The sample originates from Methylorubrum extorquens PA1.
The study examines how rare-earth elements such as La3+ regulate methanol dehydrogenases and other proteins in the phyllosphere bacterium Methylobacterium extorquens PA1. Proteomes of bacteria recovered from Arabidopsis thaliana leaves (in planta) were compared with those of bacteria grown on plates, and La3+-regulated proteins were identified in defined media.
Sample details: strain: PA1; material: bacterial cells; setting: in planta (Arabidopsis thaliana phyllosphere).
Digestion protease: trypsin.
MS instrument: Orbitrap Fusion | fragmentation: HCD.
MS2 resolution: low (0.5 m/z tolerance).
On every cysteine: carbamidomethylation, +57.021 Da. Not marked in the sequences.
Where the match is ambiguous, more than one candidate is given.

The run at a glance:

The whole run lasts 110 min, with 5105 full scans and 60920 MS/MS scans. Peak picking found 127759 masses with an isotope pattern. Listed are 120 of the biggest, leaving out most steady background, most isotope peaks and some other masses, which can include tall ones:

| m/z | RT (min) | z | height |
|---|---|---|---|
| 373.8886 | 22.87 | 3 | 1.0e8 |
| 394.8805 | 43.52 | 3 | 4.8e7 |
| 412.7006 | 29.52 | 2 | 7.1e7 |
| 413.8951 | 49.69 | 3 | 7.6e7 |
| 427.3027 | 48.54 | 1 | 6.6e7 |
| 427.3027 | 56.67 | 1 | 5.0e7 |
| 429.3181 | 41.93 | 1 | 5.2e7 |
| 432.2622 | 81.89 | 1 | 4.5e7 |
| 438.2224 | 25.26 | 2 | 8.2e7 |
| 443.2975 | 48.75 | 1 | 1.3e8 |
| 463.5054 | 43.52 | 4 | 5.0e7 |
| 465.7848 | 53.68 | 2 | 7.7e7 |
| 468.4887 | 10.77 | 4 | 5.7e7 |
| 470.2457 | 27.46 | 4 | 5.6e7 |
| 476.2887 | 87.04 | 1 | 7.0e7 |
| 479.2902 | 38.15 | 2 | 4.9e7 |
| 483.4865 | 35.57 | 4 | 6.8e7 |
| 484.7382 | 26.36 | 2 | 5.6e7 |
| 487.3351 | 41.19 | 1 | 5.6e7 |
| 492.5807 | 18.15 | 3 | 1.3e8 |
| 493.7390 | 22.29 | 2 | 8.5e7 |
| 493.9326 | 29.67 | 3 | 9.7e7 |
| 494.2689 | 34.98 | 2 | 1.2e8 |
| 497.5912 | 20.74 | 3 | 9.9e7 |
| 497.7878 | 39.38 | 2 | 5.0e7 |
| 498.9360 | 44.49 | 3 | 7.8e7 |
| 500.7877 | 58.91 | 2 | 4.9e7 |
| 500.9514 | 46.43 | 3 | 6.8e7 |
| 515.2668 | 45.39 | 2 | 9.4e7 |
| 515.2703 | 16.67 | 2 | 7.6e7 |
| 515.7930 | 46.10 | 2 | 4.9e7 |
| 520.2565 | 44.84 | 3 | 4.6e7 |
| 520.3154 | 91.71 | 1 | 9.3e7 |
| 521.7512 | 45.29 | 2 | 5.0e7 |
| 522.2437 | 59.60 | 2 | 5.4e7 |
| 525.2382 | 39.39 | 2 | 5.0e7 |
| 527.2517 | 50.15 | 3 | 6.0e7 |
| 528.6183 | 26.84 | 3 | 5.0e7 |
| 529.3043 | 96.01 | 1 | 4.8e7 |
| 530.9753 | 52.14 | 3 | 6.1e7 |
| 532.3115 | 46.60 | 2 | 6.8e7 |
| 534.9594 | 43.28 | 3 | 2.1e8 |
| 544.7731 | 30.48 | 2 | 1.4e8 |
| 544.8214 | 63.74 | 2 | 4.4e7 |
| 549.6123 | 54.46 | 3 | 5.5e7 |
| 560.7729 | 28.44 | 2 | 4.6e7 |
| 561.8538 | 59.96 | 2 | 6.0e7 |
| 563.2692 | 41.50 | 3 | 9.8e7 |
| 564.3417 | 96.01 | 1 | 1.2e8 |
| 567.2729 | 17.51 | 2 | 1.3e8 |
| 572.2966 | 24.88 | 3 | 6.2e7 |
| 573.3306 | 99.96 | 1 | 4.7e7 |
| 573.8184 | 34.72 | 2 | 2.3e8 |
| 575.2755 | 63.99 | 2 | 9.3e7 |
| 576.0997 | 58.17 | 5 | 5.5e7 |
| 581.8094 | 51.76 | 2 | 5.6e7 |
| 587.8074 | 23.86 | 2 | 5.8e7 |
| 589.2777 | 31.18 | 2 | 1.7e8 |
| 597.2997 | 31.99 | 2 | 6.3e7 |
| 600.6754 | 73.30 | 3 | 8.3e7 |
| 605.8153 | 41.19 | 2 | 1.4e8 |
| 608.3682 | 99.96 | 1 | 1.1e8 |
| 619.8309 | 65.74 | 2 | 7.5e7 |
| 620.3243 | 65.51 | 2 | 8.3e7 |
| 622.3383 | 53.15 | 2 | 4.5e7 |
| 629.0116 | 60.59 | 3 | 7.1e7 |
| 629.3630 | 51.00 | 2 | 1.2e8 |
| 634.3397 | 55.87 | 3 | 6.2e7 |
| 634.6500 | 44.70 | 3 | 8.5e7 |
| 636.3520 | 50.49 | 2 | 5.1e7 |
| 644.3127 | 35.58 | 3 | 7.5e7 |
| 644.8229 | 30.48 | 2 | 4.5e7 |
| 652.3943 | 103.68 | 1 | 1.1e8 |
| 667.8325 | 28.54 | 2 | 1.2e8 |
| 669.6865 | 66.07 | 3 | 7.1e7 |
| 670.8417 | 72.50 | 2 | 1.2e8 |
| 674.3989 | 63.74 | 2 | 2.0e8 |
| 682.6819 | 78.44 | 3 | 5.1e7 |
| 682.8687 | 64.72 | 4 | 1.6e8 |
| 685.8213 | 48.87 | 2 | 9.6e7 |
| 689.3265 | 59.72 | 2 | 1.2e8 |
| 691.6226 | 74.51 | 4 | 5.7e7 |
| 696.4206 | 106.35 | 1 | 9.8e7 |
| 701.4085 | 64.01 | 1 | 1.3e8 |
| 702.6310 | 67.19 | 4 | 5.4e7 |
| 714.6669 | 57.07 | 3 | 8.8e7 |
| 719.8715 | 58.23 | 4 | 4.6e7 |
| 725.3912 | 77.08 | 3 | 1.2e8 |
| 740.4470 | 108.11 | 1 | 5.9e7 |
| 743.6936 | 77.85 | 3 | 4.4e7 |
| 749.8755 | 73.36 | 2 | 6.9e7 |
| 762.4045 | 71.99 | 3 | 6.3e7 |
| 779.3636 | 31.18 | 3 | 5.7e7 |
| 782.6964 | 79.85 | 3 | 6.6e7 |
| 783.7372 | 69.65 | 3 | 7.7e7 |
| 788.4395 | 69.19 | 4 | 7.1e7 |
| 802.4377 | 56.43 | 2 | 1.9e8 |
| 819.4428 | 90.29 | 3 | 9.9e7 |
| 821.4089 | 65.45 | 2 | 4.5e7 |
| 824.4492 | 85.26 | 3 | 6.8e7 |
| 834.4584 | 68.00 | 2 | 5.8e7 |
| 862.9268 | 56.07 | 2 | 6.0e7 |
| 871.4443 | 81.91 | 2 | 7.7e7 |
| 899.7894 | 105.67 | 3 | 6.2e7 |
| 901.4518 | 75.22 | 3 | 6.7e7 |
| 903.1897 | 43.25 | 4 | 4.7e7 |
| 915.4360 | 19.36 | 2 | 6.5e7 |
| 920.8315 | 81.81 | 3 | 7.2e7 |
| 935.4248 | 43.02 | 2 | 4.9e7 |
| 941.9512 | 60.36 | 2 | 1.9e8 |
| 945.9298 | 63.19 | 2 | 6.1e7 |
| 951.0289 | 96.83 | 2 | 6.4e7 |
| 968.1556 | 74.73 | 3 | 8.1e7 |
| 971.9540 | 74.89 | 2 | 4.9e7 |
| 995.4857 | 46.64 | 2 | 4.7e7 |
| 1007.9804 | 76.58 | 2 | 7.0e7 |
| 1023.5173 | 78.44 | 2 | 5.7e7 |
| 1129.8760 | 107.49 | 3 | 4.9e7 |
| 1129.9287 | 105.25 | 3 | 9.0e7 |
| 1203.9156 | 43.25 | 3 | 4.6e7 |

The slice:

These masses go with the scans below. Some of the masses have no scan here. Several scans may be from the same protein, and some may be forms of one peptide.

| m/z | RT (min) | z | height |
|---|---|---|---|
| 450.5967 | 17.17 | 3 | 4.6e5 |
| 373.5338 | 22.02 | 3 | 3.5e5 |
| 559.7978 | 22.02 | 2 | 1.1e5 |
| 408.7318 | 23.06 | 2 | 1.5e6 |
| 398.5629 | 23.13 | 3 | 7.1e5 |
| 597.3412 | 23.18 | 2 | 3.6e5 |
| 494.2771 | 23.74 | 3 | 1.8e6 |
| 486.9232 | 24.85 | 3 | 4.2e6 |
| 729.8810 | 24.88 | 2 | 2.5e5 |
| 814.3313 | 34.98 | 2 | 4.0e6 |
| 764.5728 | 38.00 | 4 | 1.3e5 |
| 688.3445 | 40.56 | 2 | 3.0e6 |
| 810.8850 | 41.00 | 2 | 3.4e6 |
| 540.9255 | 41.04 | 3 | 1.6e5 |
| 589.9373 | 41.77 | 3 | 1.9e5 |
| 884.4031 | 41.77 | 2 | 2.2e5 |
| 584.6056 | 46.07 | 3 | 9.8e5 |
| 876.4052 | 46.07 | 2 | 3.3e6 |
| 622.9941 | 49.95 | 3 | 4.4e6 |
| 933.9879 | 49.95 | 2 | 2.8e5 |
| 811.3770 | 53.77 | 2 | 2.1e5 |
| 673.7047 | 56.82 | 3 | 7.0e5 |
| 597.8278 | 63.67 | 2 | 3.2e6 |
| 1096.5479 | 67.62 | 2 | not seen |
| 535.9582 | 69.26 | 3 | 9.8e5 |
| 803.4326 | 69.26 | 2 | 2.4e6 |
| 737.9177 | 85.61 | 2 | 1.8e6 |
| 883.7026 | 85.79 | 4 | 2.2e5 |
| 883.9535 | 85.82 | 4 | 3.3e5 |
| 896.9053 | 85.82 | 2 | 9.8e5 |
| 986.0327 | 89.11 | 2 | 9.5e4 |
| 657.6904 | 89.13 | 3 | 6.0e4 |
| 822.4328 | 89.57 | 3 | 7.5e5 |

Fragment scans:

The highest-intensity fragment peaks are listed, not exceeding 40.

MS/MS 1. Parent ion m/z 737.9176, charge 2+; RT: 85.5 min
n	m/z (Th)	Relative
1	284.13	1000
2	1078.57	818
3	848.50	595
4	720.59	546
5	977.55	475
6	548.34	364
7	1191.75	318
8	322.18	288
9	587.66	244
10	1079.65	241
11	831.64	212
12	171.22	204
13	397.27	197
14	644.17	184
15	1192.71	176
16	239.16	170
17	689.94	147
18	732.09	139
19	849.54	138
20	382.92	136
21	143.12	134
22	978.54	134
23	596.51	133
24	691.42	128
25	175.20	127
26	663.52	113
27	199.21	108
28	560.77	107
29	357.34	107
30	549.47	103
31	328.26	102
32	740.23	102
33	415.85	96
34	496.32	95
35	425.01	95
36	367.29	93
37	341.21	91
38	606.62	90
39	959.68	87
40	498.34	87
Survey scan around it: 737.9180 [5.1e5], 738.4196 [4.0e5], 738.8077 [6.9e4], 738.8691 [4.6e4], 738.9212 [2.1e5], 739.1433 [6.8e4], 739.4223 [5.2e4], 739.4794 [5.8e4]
Fragment assignments:
284.13,b3
1078.57,y9
848.50,y7
720.59,y6
977.55,y8
548.34,y4
1191.75,y10
322.18,y2
1079.65,y9 isotope
171.22,b2
397.27,b4
1192.71,y10 isotope
849.54,y7 isotope
143.12,a2
978.54,y8 isotope
596.51,y10 2+
175.20,y1
663.52,y5
549.47,y4 isotope
425.01,y7 2+
498.34,b5
Candidates:
1. GLILTEQGDLLFR (99%)
Source protein: LysR family transcriptional regulator (BK022_18770, A0A1S1NXM7, Methylorubrum extorquens)

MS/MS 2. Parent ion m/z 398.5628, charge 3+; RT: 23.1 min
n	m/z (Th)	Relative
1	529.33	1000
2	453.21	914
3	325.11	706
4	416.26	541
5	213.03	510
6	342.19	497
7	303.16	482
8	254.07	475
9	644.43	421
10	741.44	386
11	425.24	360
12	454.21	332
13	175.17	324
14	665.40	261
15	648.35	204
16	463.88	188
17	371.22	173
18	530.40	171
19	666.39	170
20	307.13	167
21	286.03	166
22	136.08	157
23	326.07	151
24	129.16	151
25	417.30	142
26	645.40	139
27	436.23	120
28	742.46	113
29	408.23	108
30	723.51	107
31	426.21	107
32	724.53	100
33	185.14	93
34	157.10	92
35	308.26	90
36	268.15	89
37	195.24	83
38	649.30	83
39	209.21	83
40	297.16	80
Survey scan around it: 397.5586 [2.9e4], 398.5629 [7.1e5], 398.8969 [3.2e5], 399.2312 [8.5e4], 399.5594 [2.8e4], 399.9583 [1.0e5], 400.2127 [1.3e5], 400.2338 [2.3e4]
Fragment assignments:
529.33,y4
453.21,b4
325.11,b3
416.26,y3
303.16,y2
254.07,b2
644.43,y5
741.44,y6
454.21,b4 isotope
175.17,y1
665.40,b6
648.35,b6-NH3
371.22,y6 2+
530.40,y4 isotope
307.13,b3-H2O
129.16,a1
417.30,y3 isotope
645.40,y5 isotope
436.23,b4-NH3
742.46,y6 isotope
157.10,y1-H2O
649.30,b6-NH3 isotope
297.16,a3
Candidates:
1. RPAQPDLIQR (99%)
Source protein: LysR family transcriptional regulator (BK022_18770, A0A1S1NXM7, Methylorubrum extorquens)

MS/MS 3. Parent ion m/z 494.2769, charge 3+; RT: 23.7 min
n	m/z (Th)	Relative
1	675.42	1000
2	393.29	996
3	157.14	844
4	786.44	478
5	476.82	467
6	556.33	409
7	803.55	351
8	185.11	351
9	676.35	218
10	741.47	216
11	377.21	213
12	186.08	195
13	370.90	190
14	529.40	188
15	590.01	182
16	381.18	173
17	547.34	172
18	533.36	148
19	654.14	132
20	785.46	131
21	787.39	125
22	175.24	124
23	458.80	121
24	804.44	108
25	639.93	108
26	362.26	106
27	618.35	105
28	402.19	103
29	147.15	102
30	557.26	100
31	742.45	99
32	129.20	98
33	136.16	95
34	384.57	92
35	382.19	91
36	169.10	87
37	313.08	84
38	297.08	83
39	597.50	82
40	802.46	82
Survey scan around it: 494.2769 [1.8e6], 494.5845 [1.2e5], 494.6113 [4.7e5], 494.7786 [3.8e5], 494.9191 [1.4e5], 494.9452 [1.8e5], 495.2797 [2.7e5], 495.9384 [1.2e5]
Against scan 2, the neutral mass is about 287.14 Da heavier. The peaks in common include that scan's y1, y4 and y6.
Fragment assignments:
675.42,y11 2+
157.14,y1-H2O
476.82,b8 2+
741.47,y6
370.90,b6 2+
529.40,y4
590.01,b10 2+
533.36,b9 2+
654.14,b11 2+
175.24,y1
742.45,y6 isotope
597.50,y10 2+
Candidates:
1. MRRPAQPDLIQR (99%)
Source protein: LysR family transcriptional regulator (BK022_18770, A0A1S1NXM7, Methylorubrum extorquens)

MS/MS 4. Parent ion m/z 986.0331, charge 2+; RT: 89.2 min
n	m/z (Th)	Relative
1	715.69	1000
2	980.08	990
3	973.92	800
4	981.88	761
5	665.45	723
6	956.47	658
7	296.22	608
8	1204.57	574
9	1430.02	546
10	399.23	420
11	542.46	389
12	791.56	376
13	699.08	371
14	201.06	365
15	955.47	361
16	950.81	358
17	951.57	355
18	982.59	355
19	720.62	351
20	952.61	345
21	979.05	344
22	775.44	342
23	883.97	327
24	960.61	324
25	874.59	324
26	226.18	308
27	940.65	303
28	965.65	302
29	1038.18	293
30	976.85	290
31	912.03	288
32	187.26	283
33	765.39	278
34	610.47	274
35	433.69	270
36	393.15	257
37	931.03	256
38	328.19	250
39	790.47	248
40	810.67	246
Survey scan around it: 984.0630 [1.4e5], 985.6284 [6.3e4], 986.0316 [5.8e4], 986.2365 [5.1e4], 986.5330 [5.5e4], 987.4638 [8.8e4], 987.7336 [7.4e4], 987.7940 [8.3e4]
Fragment assignments:
715.69,y13 2+
296.22,b3-H2O
1204.57,y11
1430.02,y13
542.46,b5
791.56,y7
720.62,y6
976.85,precursor-H2O 2+
187.26,a2
393.15,y3
Candidates:
1. LTVIDPQGEQVADLVAFR (90%)
Source protein: Urea carboxylase-associated family protein (KEC54_13990, A0A2N9ARR7, Methylorubrum extorquens)

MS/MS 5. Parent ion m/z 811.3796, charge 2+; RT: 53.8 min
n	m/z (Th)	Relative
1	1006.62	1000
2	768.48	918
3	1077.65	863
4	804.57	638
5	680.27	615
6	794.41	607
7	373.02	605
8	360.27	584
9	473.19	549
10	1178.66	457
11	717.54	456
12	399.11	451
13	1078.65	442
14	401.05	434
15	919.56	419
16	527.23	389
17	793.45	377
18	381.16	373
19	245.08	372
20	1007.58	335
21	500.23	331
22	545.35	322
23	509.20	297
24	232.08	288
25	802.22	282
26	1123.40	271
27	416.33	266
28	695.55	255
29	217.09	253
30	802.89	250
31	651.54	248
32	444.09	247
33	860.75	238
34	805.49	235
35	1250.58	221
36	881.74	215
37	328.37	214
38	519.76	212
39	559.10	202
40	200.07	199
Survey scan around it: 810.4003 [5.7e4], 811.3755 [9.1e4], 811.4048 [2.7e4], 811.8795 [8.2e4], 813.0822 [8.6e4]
Fragment assignments:
1006.62,y9
1077.65,y10
804.57,y7
360.27,y3
473.19,y4
1178.66,y11
717.54,y6
1078.65,y10 isotope
919.56,y8
527.23,b5-H2O
245.08,b2
1007.58,y9 isotope
545.35,b5
232.08,y2
802.22,precursor-H2O 2+
416.33,a4
217.09,a2
444.09,b4
805.49,y7 isotope
Candidates:
1. N[+0.9840]EQATASDSPFIQGR (98%)
Source protein: Ribosome modulation factor (BK022_17800, A0A1S1NY17, Methylorubrum extorquens)

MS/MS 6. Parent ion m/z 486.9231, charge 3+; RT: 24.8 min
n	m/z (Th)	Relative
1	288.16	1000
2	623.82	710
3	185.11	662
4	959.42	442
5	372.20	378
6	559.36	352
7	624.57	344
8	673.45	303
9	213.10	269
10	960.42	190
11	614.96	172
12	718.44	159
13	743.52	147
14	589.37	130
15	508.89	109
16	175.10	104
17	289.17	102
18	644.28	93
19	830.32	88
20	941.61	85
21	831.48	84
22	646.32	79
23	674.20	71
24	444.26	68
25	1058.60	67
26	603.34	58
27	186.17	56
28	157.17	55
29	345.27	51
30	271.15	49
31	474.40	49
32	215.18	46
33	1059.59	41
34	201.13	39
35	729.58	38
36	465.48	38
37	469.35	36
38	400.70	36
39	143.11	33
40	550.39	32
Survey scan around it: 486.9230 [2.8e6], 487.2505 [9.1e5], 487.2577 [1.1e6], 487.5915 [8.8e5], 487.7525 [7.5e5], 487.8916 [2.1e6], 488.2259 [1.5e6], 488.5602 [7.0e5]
Fragment assignments:
288.16,y2
623.82,y11 2+
185.11,a2
559.36,y10 2+
673.45,y12 2+
213.10,b2
614.96,y11-H2O 2+
508.89,y9 2+
175.10,y1
644.28,y6
157.17,y1-H2O
271.15,y2-NH3
465.48,y8 2+
400.70,y7 2+
550.39,y10-H2O 2+
Candidates:
1. LVETSERPSGDLR (99%)
Source protein: LysR family transcriptional regulator (BK022_18770, A0A1S1NXM7, Methylorubrum extorquens)

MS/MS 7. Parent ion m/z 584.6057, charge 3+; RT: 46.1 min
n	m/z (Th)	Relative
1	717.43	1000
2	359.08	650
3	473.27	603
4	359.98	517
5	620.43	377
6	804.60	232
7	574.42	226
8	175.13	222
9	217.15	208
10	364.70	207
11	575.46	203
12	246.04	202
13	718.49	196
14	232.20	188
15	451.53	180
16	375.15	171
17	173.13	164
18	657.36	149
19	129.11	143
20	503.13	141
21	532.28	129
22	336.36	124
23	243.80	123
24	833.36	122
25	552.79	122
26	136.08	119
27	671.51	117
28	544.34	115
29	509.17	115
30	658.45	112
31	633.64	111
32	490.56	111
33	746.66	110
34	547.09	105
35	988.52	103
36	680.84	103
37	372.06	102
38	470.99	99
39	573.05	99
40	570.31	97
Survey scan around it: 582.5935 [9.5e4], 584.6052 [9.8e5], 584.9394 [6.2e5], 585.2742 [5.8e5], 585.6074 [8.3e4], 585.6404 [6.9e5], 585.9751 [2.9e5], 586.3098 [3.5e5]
Against scan 5, the neutral mass is about 130.05 Da heavier. The peaks in common include that scan's y2, y4, y6 and y7. Shifted by that mass: that scan's b2 to 375.15 (b3 here), b4 to 574.42 (b5 here).
Fragment assignments:
717.43,y6
359.08,y6 2+
473.27,y4
620.43,y5
804.60,y7
574.42,b5
175.13,y1
246.04,b2
718.49,y6 isotope
232.20,y2
375.15,b3
657.36,b6-H2O
503.13,b4
833.36,b8
Candidates:
1. MNEQATASDSPFIQGR (99%)
Source protein: Ribosome modulation factor (BK022_17800, A0A1S1NY17, Methylorubrum extorquens)

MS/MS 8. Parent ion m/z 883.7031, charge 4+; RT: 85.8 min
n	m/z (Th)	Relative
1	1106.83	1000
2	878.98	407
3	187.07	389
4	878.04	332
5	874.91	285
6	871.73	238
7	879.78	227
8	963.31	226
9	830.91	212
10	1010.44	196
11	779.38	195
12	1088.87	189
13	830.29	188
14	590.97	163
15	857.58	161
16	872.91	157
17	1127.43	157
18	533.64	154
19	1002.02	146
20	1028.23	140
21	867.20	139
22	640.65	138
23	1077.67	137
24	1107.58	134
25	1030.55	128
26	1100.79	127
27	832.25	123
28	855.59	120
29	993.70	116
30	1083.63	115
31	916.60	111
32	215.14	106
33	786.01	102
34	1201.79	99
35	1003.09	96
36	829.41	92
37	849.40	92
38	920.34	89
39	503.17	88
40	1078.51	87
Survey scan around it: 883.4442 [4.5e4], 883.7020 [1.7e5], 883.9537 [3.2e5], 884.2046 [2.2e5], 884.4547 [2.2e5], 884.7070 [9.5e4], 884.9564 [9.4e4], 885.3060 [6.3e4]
Fragment assignments:
1106.83,y30 3+
878.98,precursor-H2O 4+
187.07,a2
871.73,b16 2+
963.31,y26 3+
779.38,y7
590.97,b10 2+
1127.43,y21 2+
1028.23,b19 2+
640.65,b11 2+
1077.67,y29 3+
1083.63,y20 2+
916.60,y8
215.14,b2
786.01,b14 2+
1201.79,y11
920.34,y25 3+
503.17,y5
Candidates:
1. TISDLDEHRLVSFGGNEPSYLLATHYLASIGR (99%)
Source protein: LysR family transcriptional regulator (BK022_18770, A0A1S1NXM7, Methylorubrum extorquens)

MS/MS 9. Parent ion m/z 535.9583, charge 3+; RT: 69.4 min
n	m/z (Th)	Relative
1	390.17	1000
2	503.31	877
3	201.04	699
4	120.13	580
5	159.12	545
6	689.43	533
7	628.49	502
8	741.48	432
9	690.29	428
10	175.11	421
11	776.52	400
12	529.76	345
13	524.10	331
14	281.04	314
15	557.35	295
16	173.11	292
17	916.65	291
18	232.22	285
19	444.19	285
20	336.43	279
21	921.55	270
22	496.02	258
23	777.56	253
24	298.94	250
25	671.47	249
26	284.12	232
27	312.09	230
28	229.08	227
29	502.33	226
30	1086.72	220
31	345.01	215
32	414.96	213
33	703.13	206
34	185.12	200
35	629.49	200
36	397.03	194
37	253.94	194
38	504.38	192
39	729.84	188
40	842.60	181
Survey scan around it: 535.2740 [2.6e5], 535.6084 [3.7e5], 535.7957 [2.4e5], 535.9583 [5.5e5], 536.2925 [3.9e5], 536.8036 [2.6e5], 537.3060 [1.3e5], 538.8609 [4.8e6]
Fragment assignments:
390.17,y3
503.31,y4
201.04,b2
159.12,Imm-W
689.43,y5
175.11,y1
776.52,y6
524.10,y9 2+
173.11,a2
777.56,y6 isotope
671.47,y5-H2O
284.12,b3-H2O
502.33,b5
504.38,y4 isotope
Candidates:
1. VTTTVGLGTSWLSQR (99%)
Source protein: LysR family transcriptional regulator (BK022_18770, A0A1S1NXM7, Methylorubrum extorquens)

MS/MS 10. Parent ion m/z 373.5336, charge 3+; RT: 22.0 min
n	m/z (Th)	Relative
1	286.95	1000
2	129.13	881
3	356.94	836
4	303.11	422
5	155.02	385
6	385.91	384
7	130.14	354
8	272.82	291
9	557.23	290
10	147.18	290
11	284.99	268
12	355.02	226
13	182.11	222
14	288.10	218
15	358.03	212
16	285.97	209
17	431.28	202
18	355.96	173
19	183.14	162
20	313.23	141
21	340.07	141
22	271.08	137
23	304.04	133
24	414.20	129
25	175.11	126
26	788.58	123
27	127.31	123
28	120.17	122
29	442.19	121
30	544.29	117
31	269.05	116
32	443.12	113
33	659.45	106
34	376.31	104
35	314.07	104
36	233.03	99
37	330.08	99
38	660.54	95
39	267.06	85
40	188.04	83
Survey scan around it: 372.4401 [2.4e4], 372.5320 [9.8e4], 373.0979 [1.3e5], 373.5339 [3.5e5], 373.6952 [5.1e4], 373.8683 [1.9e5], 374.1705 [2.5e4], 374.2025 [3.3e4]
Fragment assignments:
129.13,y1-H2O
303.11,y3 or a3
385.91,y7-H2O 2+
272.82,y5 2+
557.23,b5-H2O
147.18,y1
182.11,b2-H2O or y5 3+
431.28,y4
414.20,y4-NH3
788.58,y7
442.19,b4-H2O
544.29,y5
659.45,y6
330.08,y6 2+
Candidates:
1. QAMEDLKGVK (99%)
Source protein: 3-oxoacyl-[acyl-carrier-protein] synthase 1 (BK022_06490, A0A1S1P8F4, Methylorubrum extorquens)

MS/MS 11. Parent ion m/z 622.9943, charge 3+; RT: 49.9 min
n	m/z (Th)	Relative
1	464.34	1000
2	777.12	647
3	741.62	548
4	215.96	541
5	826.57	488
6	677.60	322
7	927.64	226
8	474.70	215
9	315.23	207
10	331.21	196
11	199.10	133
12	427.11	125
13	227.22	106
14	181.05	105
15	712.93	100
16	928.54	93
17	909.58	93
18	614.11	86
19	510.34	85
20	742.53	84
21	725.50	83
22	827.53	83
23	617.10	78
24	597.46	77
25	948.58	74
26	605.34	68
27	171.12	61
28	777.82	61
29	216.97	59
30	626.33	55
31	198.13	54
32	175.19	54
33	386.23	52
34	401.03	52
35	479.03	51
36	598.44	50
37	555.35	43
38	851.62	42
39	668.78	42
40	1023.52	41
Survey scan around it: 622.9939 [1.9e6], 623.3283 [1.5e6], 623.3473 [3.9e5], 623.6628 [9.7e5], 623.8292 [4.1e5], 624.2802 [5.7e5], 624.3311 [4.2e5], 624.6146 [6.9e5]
Fragment assignments:
464.34,y8 2+
777.12,y15 2+
741.62,y14 2+
215.96,b2
826.57,y16 2+
677.60,y12 2+
927.64,y8
315.23,b3
331.21,y2
199.10,b2-NH3
712.93,y13 2+
928.54,y8 isotope
909.58,y8-H2O
510.34,b11-H2O 2+
617.10,precursor-H2O 3+
626.33,y5-H2O
198.13,b2-H2O
175.19,y1
386.23,b4
Candidates:
1. SQVAGAPTIDPEGVVDRR (90%)
Source protein: 3-oxoacyl-[acyl-carrier-protein] synthase 1 (BK022_06490, A0A1S1P8F4, Methylorubrum extorquens)

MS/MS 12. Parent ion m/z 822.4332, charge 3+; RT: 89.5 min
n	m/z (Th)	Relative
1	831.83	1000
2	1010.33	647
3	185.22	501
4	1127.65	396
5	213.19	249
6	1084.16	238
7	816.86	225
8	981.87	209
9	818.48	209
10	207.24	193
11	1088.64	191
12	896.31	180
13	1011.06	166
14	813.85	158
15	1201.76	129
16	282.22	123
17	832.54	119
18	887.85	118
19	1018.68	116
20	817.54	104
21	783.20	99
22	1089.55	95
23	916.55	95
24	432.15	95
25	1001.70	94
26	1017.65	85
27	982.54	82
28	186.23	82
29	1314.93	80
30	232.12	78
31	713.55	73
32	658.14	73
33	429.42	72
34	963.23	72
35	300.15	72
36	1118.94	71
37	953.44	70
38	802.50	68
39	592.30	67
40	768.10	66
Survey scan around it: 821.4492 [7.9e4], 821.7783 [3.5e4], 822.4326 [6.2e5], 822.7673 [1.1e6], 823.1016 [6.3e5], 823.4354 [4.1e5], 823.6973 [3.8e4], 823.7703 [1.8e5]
Fragment assignments:
831.83,y15 2+
1010.33,y19 2+
185.22,a2
213.19,b2
816.86,precursor-H2O 3+
981.87,y18 2+ or b18 2+
1088.64,y10
896.31,y16 2+
1201.76,y11
282.22,b3-H2O
783.20,y14 2+
1089.55,y10 isotope
916.55,y8
432.15,y4
1017.65,y9 or b19 2+
1314.93,y12
232.12,y2
658.14,y12 2+
429.42,b4-H2O
300.15,b3
953.44,y17 2+
Candidates:
1. LVSFGGNEPSYLLATHYLASIGR (99%)
Source protein: LysR family transcriptional regulator (BK022_18770, A0A1S1NXM7, Methylorubrum extorquens)

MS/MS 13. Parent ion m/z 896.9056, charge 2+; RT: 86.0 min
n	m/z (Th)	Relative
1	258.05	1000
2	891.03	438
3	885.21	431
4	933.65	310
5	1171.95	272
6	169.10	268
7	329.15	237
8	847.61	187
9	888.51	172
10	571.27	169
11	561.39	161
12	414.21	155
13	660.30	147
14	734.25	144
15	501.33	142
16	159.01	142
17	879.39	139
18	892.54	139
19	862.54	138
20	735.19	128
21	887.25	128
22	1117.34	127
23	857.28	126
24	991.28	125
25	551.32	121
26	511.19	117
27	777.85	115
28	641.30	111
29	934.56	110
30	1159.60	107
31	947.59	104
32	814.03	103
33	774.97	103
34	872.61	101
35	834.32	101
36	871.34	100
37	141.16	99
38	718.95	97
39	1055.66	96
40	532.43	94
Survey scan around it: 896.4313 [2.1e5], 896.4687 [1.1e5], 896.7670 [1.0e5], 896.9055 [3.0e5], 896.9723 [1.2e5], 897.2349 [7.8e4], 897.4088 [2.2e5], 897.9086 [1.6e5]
Fragment assignments:
258.05,y3
933.65,b8
329.15,b3
571.27,y6-H2O
414.21,a4
660.30,y7
159.01,Imm-W
641.30,b6
934.56,b8 isotope
Candidates:
1. AAWIQAYEEAATDDPAA (90%)
Source protein: Ribosome modulation factor (BK022_17800, A0A1S1NY17, Methylorubrum extorquens)

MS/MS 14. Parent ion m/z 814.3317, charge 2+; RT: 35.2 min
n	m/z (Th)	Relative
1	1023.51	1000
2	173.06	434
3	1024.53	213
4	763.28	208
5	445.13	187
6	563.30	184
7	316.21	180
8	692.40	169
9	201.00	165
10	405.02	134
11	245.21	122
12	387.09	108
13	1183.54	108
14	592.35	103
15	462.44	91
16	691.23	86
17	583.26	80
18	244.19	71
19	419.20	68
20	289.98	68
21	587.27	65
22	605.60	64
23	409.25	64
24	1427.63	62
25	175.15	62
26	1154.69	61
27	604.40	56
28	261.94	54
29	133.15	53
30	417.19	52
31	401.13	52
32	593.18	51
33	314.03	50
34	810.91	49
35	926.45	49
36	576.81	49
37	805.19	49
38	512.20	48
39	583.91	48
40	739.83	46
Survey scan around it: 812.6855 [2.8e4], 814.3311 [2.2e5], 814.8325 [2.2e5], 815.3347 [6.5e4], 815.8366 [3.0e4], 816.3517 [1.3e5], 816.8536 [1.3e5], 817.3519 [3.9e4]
Fragment assignments:
1023.51,y9
173.06,a2
1024.53,y9 isotope
763.28,y7
445.13,b4
563.30,y5
316.21,b3
692.40,y6
201.00,b2
1183.54,y10
592.35,y10 2+
583.26,y10-H2O 2+
419.20,y3
587.27,b5-H2O
1427.63,y12
175.15,y1
417.19,a4
401.13,y3-H2O
926.45,y8
512.20,y9 2+
Candidates:
1. SIDECPYAEGSEDR (99%)
Source protein: Ribosome modulation factor (BK022_17800, A0A1S1NY17, Methylorubrum extorquens)

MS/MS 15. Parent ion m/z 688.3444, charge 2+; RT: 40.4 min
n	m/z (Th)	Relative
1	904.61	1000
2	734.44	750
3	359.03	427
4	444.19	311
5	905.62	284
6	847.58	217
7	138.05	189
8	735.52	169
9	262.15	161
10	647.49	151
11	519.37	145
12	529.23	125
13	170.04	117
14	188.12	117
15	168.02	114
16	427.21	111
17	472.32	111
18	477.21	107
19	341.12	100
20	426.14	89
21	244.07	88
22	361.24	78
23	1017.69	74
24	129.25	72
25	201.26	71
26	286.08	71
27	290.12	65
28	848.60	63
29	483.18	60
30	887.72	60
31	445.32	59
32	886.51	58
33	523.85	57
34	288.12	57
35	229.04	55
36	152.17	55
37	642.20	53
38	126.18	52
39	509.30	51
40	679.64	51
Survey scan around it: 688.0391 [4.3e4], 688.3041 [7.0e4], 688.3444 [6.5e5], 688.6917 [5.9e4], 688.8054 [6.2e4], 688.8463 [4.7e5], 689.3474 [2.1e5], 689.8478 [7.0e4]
Fragment assignments:
904.61,y9
734.44,y7
359.03,b4
444.19,a5 or y9-H2O 2+
905.62,y9 isotope
847.58,y8
735.52,y7 isotope
262.15,y2
647.49,y6
519.37,y5
529.23,b6
472.32,b5
341.12,b4-H2O
244.07,b3
361.24,y3
1017.69,y10
129.25,b2
848.60,y8 isotope
887.72,y9-NH3
886.51,y9-H2O
642.20,b7
509.30,y10 2+
679.64,precursor-H2O 2+
Candidates:
1. AGDDIGLSQSAVSR (99%)
Source protein: LysR family transcriptional regulator (BK022_18770, A0A1S1NXM7, Methylorubrum extorquens)

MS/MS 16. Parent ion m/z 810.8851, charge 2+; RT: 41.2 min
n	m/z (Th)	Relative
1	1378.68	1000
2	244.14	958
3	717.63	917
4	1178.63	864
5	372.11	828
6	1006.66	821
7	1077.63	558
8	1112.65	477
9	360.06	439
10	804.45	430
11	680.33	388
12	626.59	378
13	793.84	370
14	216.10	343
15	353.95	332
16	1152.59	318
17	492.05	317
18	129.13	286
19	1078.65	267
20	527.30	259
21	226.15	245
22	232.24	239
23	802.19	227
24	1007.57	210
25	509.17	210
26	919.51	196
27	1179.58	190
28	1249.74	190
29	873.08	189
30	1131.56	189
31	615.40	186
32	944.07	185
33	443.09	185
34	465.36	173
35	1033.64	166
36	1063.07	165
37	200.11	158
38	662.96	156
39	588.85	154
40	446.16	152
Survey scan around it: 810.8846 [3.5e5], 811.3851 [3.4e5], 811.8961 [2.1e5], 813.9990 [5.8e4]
Relative to scan 5, the neutral mass is about 0.99 Da lighter. Shared peaks include that scan's y2, y3, y6, y7, y8, y9, y10 and y11.
Fragment assignments:
244.14,b2
717.63,y6
1178.63,y11
372.11,b3
1006.66,y9
1077.63,y10
360.06,y3
804.45,y7
216.10,a2
1078.65,y10 isotope
527.30,b5-NH3
226.15,b2-H2O
232.24,y2
802.19,precursor-H2O 2+
1007.57,y9 isotope
919.51,y8
1179.58,y11 isotope
1249.74,y12
1131.56,b11-NH3
615.40,b6
443.09,b4
Candidates:
1. NEQATASDSPFIQGR (99%)
Source protein: Ribosome modulation factor (BK022_17800, A0A1S1NY17, Methylorubrum extorquens)

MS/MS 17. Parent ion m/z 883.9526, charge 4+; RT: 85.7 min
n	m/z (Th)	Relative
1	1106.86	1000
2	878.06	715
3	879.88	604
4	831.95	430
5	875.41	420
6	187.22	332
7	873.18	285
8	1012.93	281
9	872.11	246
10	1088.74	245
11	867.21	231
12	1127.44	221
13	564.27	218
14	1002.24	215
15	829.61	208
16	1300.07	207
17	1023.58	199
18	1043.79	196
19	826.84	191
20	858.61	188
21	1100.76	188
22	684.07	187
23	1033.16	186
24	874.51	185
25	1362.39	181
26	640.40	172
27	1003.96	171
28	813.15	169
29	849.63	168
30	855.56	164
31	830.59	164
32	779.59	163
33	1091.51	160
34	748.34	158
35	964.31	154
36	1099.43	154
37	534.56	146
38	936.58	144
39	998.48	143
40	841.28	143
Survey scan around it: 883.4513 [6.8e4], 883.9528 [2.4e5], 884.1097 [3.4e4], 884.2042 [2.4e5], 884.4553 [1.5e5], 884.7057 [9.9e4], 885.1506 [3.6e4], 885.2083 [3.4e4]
Fragment assignments:
1106.86,y30 3+
831.95,y15 2+
187.22,a2
1088.74,y10
1127.44,y21 2+
684.07,b12 2+
874.51,y24 3+
640.40,b11 2+
779.59,y7
534.56,b9 2+
Candidates:
1. TISDLDEHRLVSFGGNEPSYLLATHYLASIGR as its M+1 isotope (40%)
2. TISDLDEHRLVSFGGN[+0.9840]EPSYLLATHYLASIGR (20%)
Source protein: LysR family transcriptional regulator (BK022_18770, A0A1S1NXM7, Methylorubrum extorquens), if the peptide is right

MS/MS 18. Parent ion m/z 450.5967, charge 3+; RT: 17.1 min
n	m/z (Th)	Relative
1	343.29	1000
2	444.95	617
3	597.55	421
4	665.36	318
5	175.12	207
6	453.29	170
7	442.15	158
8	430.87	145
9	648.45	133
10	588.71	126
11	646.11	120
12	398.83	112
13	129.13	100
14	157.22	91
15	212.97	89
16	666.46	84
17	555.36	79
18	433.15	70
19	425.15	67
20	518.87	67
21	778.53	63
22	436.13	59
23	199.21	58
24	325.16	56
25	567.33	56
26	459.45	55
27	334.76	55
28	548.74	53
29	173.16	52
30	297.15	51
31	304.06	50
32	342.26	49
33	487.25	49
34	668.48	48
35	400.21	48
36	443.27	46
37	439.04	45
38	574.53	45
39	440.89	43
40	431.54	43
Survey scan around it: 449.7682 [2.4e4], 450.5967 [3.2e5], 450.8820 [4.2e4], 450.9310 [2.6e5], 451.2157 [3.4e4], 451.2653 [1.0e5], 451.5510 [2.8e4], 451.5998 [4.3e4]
Compared with scan 2, this peptide measures about 156.10 Da heavier. Recurring here: that scan's b3, b4, b6 and y1.
Fragment assignments:
343.29,y5 2+
444.95,precursor-H2O 3+
597.55,y10 2+
665.36,b6
175.12,y1
453.29,b4
398.83,y10 3+
129.13,a1
157.22,y1-H2O or y2-H2O 2+
666.46,b6 isotope
555.36,y4-NH3
778.53,b7
325.16,b3
548.74,y9 2+
297.15,a3
668.48,y5-NH3
Candidates:
1. RPAQPDLIQRR (99%)
Source protein: LysR family transcriptional regulator (BK022_18770, A0A1S1NXM7, Methylorubrum extorquens)

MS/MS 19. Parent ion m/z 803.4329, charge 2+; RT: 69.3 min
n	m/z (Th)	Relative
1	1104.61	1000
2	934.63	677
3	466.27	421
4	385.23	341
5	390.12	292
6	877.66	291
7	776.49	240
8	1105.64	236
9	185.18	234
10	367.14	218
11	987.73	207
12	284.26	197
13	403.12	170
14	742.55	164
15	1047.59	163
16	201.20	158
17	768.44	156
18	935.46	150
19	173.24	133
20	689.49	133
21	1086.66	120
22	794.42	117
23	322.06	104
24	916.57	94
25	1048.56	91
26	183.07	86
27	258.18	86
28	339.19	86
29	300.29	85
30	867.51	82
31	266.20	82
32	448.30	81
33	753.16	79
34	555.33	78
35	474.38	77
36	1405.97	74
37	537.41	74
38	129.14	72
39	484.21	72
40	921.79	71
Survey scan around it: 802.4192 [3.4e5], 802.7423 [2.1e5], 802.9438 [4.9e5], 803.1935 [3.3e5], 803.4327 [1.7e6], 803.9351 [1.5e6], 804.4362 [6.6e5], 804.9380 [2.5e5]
Same neutral mass as scan 9, in a different charge state and at about the same time. Recurring here: that scan's b2, y5 and y6.
Fragment assignments:
1104.61,y10
934.63,y8
385.23,b4-H2O
877.66,y7
776.49,y6
1105.64,y10 isotope
284.26,b3-H2O
1047.59,y9
201.20,b2
935.46,y8 isotope
173.24,a2
689.49,y5
1086.66,y10-H2O
794.42,precursor-H2O 2+
916.57,y8-H2O
1048.56,y9 isotope
183.07,b2-H2O
474.38,a5
1405.97,y13
484.21,b5-H2O
Candidates:
1. VTTTVGLGTSWLSQR (99%)
Source protein: LysR family transcriptional regulator (BK022_18770, A0A1S1NXM7, Methylorubrum extorquens)

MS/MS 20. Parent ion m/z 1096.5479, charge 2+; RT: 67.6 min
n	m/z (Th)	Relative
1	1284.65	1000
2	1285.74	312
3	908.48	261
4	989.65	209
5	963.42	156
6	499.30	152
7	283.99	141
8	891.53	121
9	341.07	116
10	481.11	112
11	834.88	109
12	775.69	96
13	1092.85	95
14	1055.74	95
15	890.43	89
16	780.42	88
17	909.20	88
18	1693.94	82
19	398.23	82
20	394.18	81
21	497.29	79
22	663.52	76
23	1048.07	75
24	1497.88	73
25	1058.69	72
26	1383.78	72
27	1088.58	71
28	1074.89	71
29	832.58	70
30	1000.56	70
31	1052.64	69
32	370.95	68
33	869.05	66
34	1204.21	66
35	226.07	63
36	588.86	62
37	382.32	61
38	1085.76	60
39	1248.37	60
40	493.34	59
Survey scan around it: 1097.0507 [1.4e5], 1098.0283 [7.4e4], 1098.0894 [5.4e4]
Fragment assignments: none
Candidates: none found

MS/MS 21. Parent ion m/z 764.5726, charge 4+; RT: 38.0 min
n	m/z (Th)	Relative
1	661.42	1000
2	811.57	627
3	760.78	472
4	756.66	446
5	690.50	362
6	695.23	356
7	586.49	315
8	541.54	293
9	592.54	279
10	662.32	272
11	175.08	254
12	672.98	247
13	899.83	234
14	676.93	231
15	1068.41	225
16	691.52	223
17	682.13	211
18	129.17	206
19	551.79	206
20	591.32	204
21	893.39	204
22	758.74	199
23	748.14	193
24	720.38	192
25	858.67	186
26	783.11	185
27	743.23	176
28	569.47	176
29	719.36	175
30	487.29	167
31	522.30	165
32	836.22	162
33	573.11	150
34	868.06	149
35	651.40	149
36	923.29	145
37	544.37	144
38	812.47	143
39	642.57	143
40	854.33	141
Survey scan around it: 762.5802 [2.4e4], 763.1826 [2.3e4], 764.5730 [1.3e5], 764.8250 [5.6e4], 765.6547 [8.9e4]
Fragment assignments:
661.42,y11 2+
811.57,b15 2+
690.50,b12 2+
541.54,b15 3+
592.54,b10 2+
175.08,y1
899.83,b24 3+
1068.41,b9-H2O
893.39,y24 3+
783.11,b14 2+
487.29,y4
522.30,b14 3+
868.06,b16 2+
Candidates:
1. ACM[+15.9949]HHDACSPPVGQGLPTCSCNDQLAR (90%)
Source protein: Phospholipase A2 domain-containing protein (BK022_18105, A0A1S1P3E1, Methylorubrum extorquens)

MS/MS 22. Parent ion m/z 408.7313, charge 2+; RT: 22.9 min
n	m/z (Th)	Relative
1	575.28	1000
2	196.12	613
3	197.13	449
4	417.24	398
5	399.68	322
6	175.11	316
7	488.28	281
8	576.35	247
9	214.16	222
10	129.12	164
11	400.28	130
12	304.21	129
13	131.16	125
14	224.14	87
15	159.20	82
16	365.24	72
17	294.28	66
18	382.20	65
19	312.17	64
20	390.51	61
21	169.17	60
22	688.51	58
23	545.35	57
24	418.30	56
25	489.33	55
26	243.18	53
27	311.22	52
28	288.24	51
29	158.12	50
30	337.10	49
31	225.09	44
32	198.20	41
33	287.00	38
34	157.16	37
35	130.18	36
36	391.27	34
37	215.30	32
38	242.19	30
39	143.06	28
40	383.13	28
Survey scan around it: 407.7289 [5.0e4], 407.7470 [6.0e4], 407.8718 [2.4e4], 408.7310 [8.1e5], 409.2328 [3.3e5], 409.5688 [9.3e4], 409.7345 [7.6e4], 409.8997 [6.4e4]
Fragment assignments:
575.28,y5
417.24,y3
399.68,precursor-H2O 2+
175.11,y1
488.28,y4
576.35,y5 isotope
214.16,a2
304.21,y2
224.14,b2-H2O
382.20,b4-H2O
312.17,b3-NH3
688.51,y6
418.30,y3 isotope
489.33,y4 isotope
311.22,b3-H2O
288.24,y5 2+
158.12,y1-NH3
157.16,y1-H2O
242.19,b2
Candidates:
1. QISALER (98%)
Source protein: LysR family transcriptional regulator (BK022_18770, A0A1S1NXM7, Methylorubrum extorquens)

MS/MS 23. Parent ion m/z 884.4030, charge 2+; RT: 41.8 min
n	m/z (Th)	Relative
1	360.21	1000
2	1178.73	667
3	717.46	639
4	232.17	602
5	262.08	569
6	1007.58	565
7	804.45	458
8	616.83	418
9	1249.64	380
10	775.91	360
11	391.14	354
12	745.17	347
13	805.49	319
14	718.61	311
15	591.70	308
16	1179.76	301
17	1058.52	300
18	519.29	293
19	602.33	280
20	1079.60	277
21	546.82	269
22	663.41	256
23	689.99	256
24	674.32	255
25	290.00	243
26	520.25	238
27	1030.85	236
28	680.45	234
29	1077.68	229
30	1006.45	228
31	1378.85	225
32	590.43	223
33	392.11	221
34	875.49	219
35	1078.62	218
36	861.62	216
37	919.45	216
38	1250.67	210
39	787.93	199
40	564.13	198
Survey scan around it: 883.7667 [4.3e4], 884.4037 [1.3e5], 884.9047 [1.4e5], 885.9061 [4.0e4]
Compared with scan 7, the neutral mass is about 16.00 Da heavier. Recurring here: that scan's y2, y6 and y7. Shifted by that mass: that scan's b2 to 262.08, b3 to 391.14, b4 to 519.29.
Fragment assignments:
360.21,y3
1178.73,y11
717.46,y6
232.17,y2
262.08,b2
804.45,y7
1249.64,y12
391.14,b3
718.61,y6 isotope
1179.76,y11 isotope
519.29,b4
602.33,y5-H2O
663.41,a6
674.32,b6-NH3
680.45,y13-H2O 2+
1077.68,y10
1006.45,y9
875.49,precursor-H2O 2+
919.45,y8
1250.67,y12 isotope
Candidates:
1. M[+15.9949]NEQATASDSPFIQGR (99%)
Source protein: Ribosome modulation factor (BK022_17800, A0A1S1NY17, Methylorubrum extorquens)

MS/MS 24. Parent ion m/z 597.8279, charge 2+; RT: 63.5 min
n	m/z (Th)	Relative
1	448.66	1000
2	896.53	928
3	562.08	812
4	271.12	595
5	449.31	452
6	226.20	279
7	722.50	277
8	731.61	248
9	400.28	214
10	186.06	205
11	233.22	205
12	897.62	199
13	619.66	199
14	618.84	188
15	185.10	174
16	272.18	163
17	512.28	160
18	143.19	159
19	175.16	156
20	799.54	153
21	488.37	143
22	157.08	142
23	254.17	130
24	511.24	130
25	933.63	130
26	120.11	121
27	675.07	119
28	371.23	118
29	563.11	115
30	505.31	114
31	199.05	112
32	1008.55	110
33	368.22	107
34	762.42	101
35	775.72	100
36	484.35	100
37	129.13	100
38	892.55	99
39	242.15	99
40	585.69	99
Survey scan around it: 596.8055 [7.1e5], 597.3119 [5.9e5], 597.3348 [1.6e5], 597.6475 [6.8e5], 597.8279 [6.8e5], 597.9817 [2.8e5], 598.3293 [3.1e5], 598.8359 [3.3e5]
Fragment assignments:
448.66,y8 2+
896.53,y8
271.12,a4
400.28,y7 2+
186.06,b3
897.62,y8 isotope
175.16,y1
799.54,y7
157.08,y1-H2O
505.31,y9 2+
368.22,a5
129.13,b2
Candidates:
1. GAGLPPIDALDR (90%)
Source protein: Phospholipase A2 domain-containing protein (BK022_18105, A0A1S1P3E1, Methylorubrum extorquens)

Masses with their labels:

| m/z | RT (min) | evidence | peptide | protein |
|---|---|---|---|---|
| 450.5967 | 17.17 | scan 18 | RPAQPDLIQRR | LysR family transcriptional regulator (A0A1S1NXM7) |
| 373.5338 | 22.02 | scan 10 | QAMEDLKGVK | 3-oxoacyl-[acyl-carrier-protein] synthase 1 (A0A1S1P8F4) |
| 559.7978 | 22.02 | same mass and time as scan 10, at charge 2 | QAMEDLKGVK | 3-oxoacyl-[acyl-carrier-protein] synthase 1 (A0A1S1P8F4) |
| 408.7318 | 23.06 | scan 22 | QISALER | LysR family transcriptional regulator (A0A1S1NXM7) |
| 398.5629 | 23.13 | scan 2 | RPAQPDLIQR | LysR family transcriptional regulator (A0A1S1NXM7) |
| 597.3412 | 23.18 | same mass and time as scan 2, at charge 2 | RPAQPDLIQR | LysR family transcriptional regulator (A0A1S1NXM7) |
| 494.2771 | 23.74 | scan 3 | MRRPAQPDLIQR | LysR family transcriptional regulator (A0A1S1NXM7) |
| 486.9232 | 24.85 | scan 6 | LVETSERPSGDLR | LysR family transcriptional regulator (A0A1S1NXM7) |
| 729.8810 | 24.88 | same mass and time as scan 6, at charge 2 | LVETSERPSGDLR | LysR family transcriptional regulator (A0A1S1NXM7) |
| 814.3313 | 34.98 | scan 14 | SIDECPYAEGSEDR | Ribosome modulation factor (A0A1S1NY17) |
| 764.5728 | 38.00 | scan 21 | ACM[+15.9949]HHDACSPPVGQGLPTCSCNDQLAR | Phospholipase A2 domain-containing protein (A0A1S1P3E1) |
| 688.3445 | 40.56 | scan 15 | AGDDIGLSQSAVSR | LysR family transcriptional regulator (A0A1S1NXM7) |
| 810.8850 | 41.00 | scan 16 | NEQATASDSPFIQGR | Ribosome modulation factor (A0A1S1NY17) |
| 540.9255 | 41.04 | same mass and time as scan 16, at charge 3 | NEQATASDSPFIQGR | Ribosome modulation factor (A0A1S1NY17) |
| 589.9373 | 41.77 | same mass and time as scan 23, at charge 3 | M[+15.9949]NEQATASDSPFIQGR | Ribosome modulation factor (A0A1S1NY17) |
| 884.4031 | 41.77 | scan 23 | M[+15.9949]NEQATASDSPFIQGR | Ribosome modulation factor (A0A1S1NY17) |
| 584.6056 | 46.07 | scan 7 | MNEQATASDSPFIQGR | Ribosome modulation factor (A0A1S1NY17) |
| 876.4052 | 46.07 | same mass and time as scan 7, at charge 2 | MNEQATASDSPFIQGR | Ribosome modulation factor (A0A1S1NY17) |
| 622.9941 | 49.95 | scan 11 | SQVAGAPTIDPEGVVDRR | 3-oxoacyl-[acyl-carrier-protein] synthase 1 (A0A1S1P8F4) |
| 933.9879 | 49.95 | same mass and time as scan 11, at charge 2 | SQVAGAPTIDPEGVVDRR | 3-oxoacyl-[acyl-carrier-protein] synthase 1 (A0A1S1P8F4) |
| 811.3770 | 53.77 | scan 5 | N[+0.9840]EQATASDSPFIQGR | Ribosome modulation factor (A0A1S1NY17) |
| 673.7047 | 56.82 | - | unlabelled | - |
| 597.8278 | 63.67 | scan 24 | GAGLPPIDALDR | Phospholipase A2 domain-containing protein (A0A1S1P3E1) |
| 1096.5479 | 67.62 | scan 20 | unlabelled | - |
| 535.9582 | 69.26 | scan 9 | VTTTVGLGTSWLSQR | LysR family transcriptional regulator (A0A1S1NXM7) |
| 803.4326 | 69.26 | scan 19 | VTTTVGLGTSWLSQR | LysR family transcriptional regulator (A0A1S1NXM7) |
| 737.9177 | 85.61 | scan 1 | GLILTEQGDLLFR | LysR family transcriptional regulator (A0A1S1NXM7) |
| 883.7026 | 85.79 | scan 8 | TISDLDEHRLVSFGGNEPSYLLATHYLASIGR | LysR family transcriptional regulator (A0A1S1NXM7) |
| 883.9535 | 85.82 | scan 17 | TISDLDEHRLVSFGGNEPSYLLATHYLASIGR as its M+1 isotope (only a guess) | LysR family transcriptional regulator (A0A1S1NXM7), if the peptide is right |
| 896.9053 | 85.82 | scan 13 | AAWIQAYEEAATDDPAA | Ribosome modulation factor (A0A1S1NY17) |
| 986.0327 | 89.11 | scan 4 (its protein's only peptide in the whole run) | LTVIDPQGEQVADLVAFR | Urea carboxylase-associated family protein (A0A2N9ARR7) (rests on one peptide) |
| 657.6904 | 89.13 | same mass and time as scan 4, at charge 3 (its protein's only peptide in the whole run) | LTVIDPQGEQVADLVAFR | Urea carboxylase-associated family protein (A0A2N9ARR7) (rests on one peptide) |
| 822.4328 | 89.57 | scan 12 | LVSFGGNEPSYLLATHYLASIGR | LysR family transcriptional regulator (A0A1S1NXM7) |

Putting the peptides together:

- Scans 1, 2, 3, 6, 8, 9, 12, 15, 18, 19 and 22: 10 peptides of LysR family transcriptional regulator (BK022_18770, A0A1S1NXM7, Methylorubrum extorquens). These scans cover residues 21-41, 54-66, 82-109, 144-156 and 179-210 of its 296 residues. Scan 17 may belong here too.
- Scans 5, 7, 13, 14, 16 and 23: 4 peptides of Ribosome modulation factor (BK022_17800, A0A1S1NY17, Methylorubrum extorquens). These scans cover residues 23-38 and 46-76 of its 76 residues.
- Scans 10 and 11: 2 peptides of 3-oxoacyl-[acyl-carrier-protein] synthase 1 (BK022_06490, A0A1S1P8F4, Methylorubrum extorquens). These scans cover residues 46-63 and 281-290 of its 408 residues.
- Scans 21 and 24: 2 peptides of Phospholipase A2 domain-containing protein (BK022_18105, A0A1S1P3E1, Methylorubrum extorquens). These scans cover residues 75-113 of its 146 residues.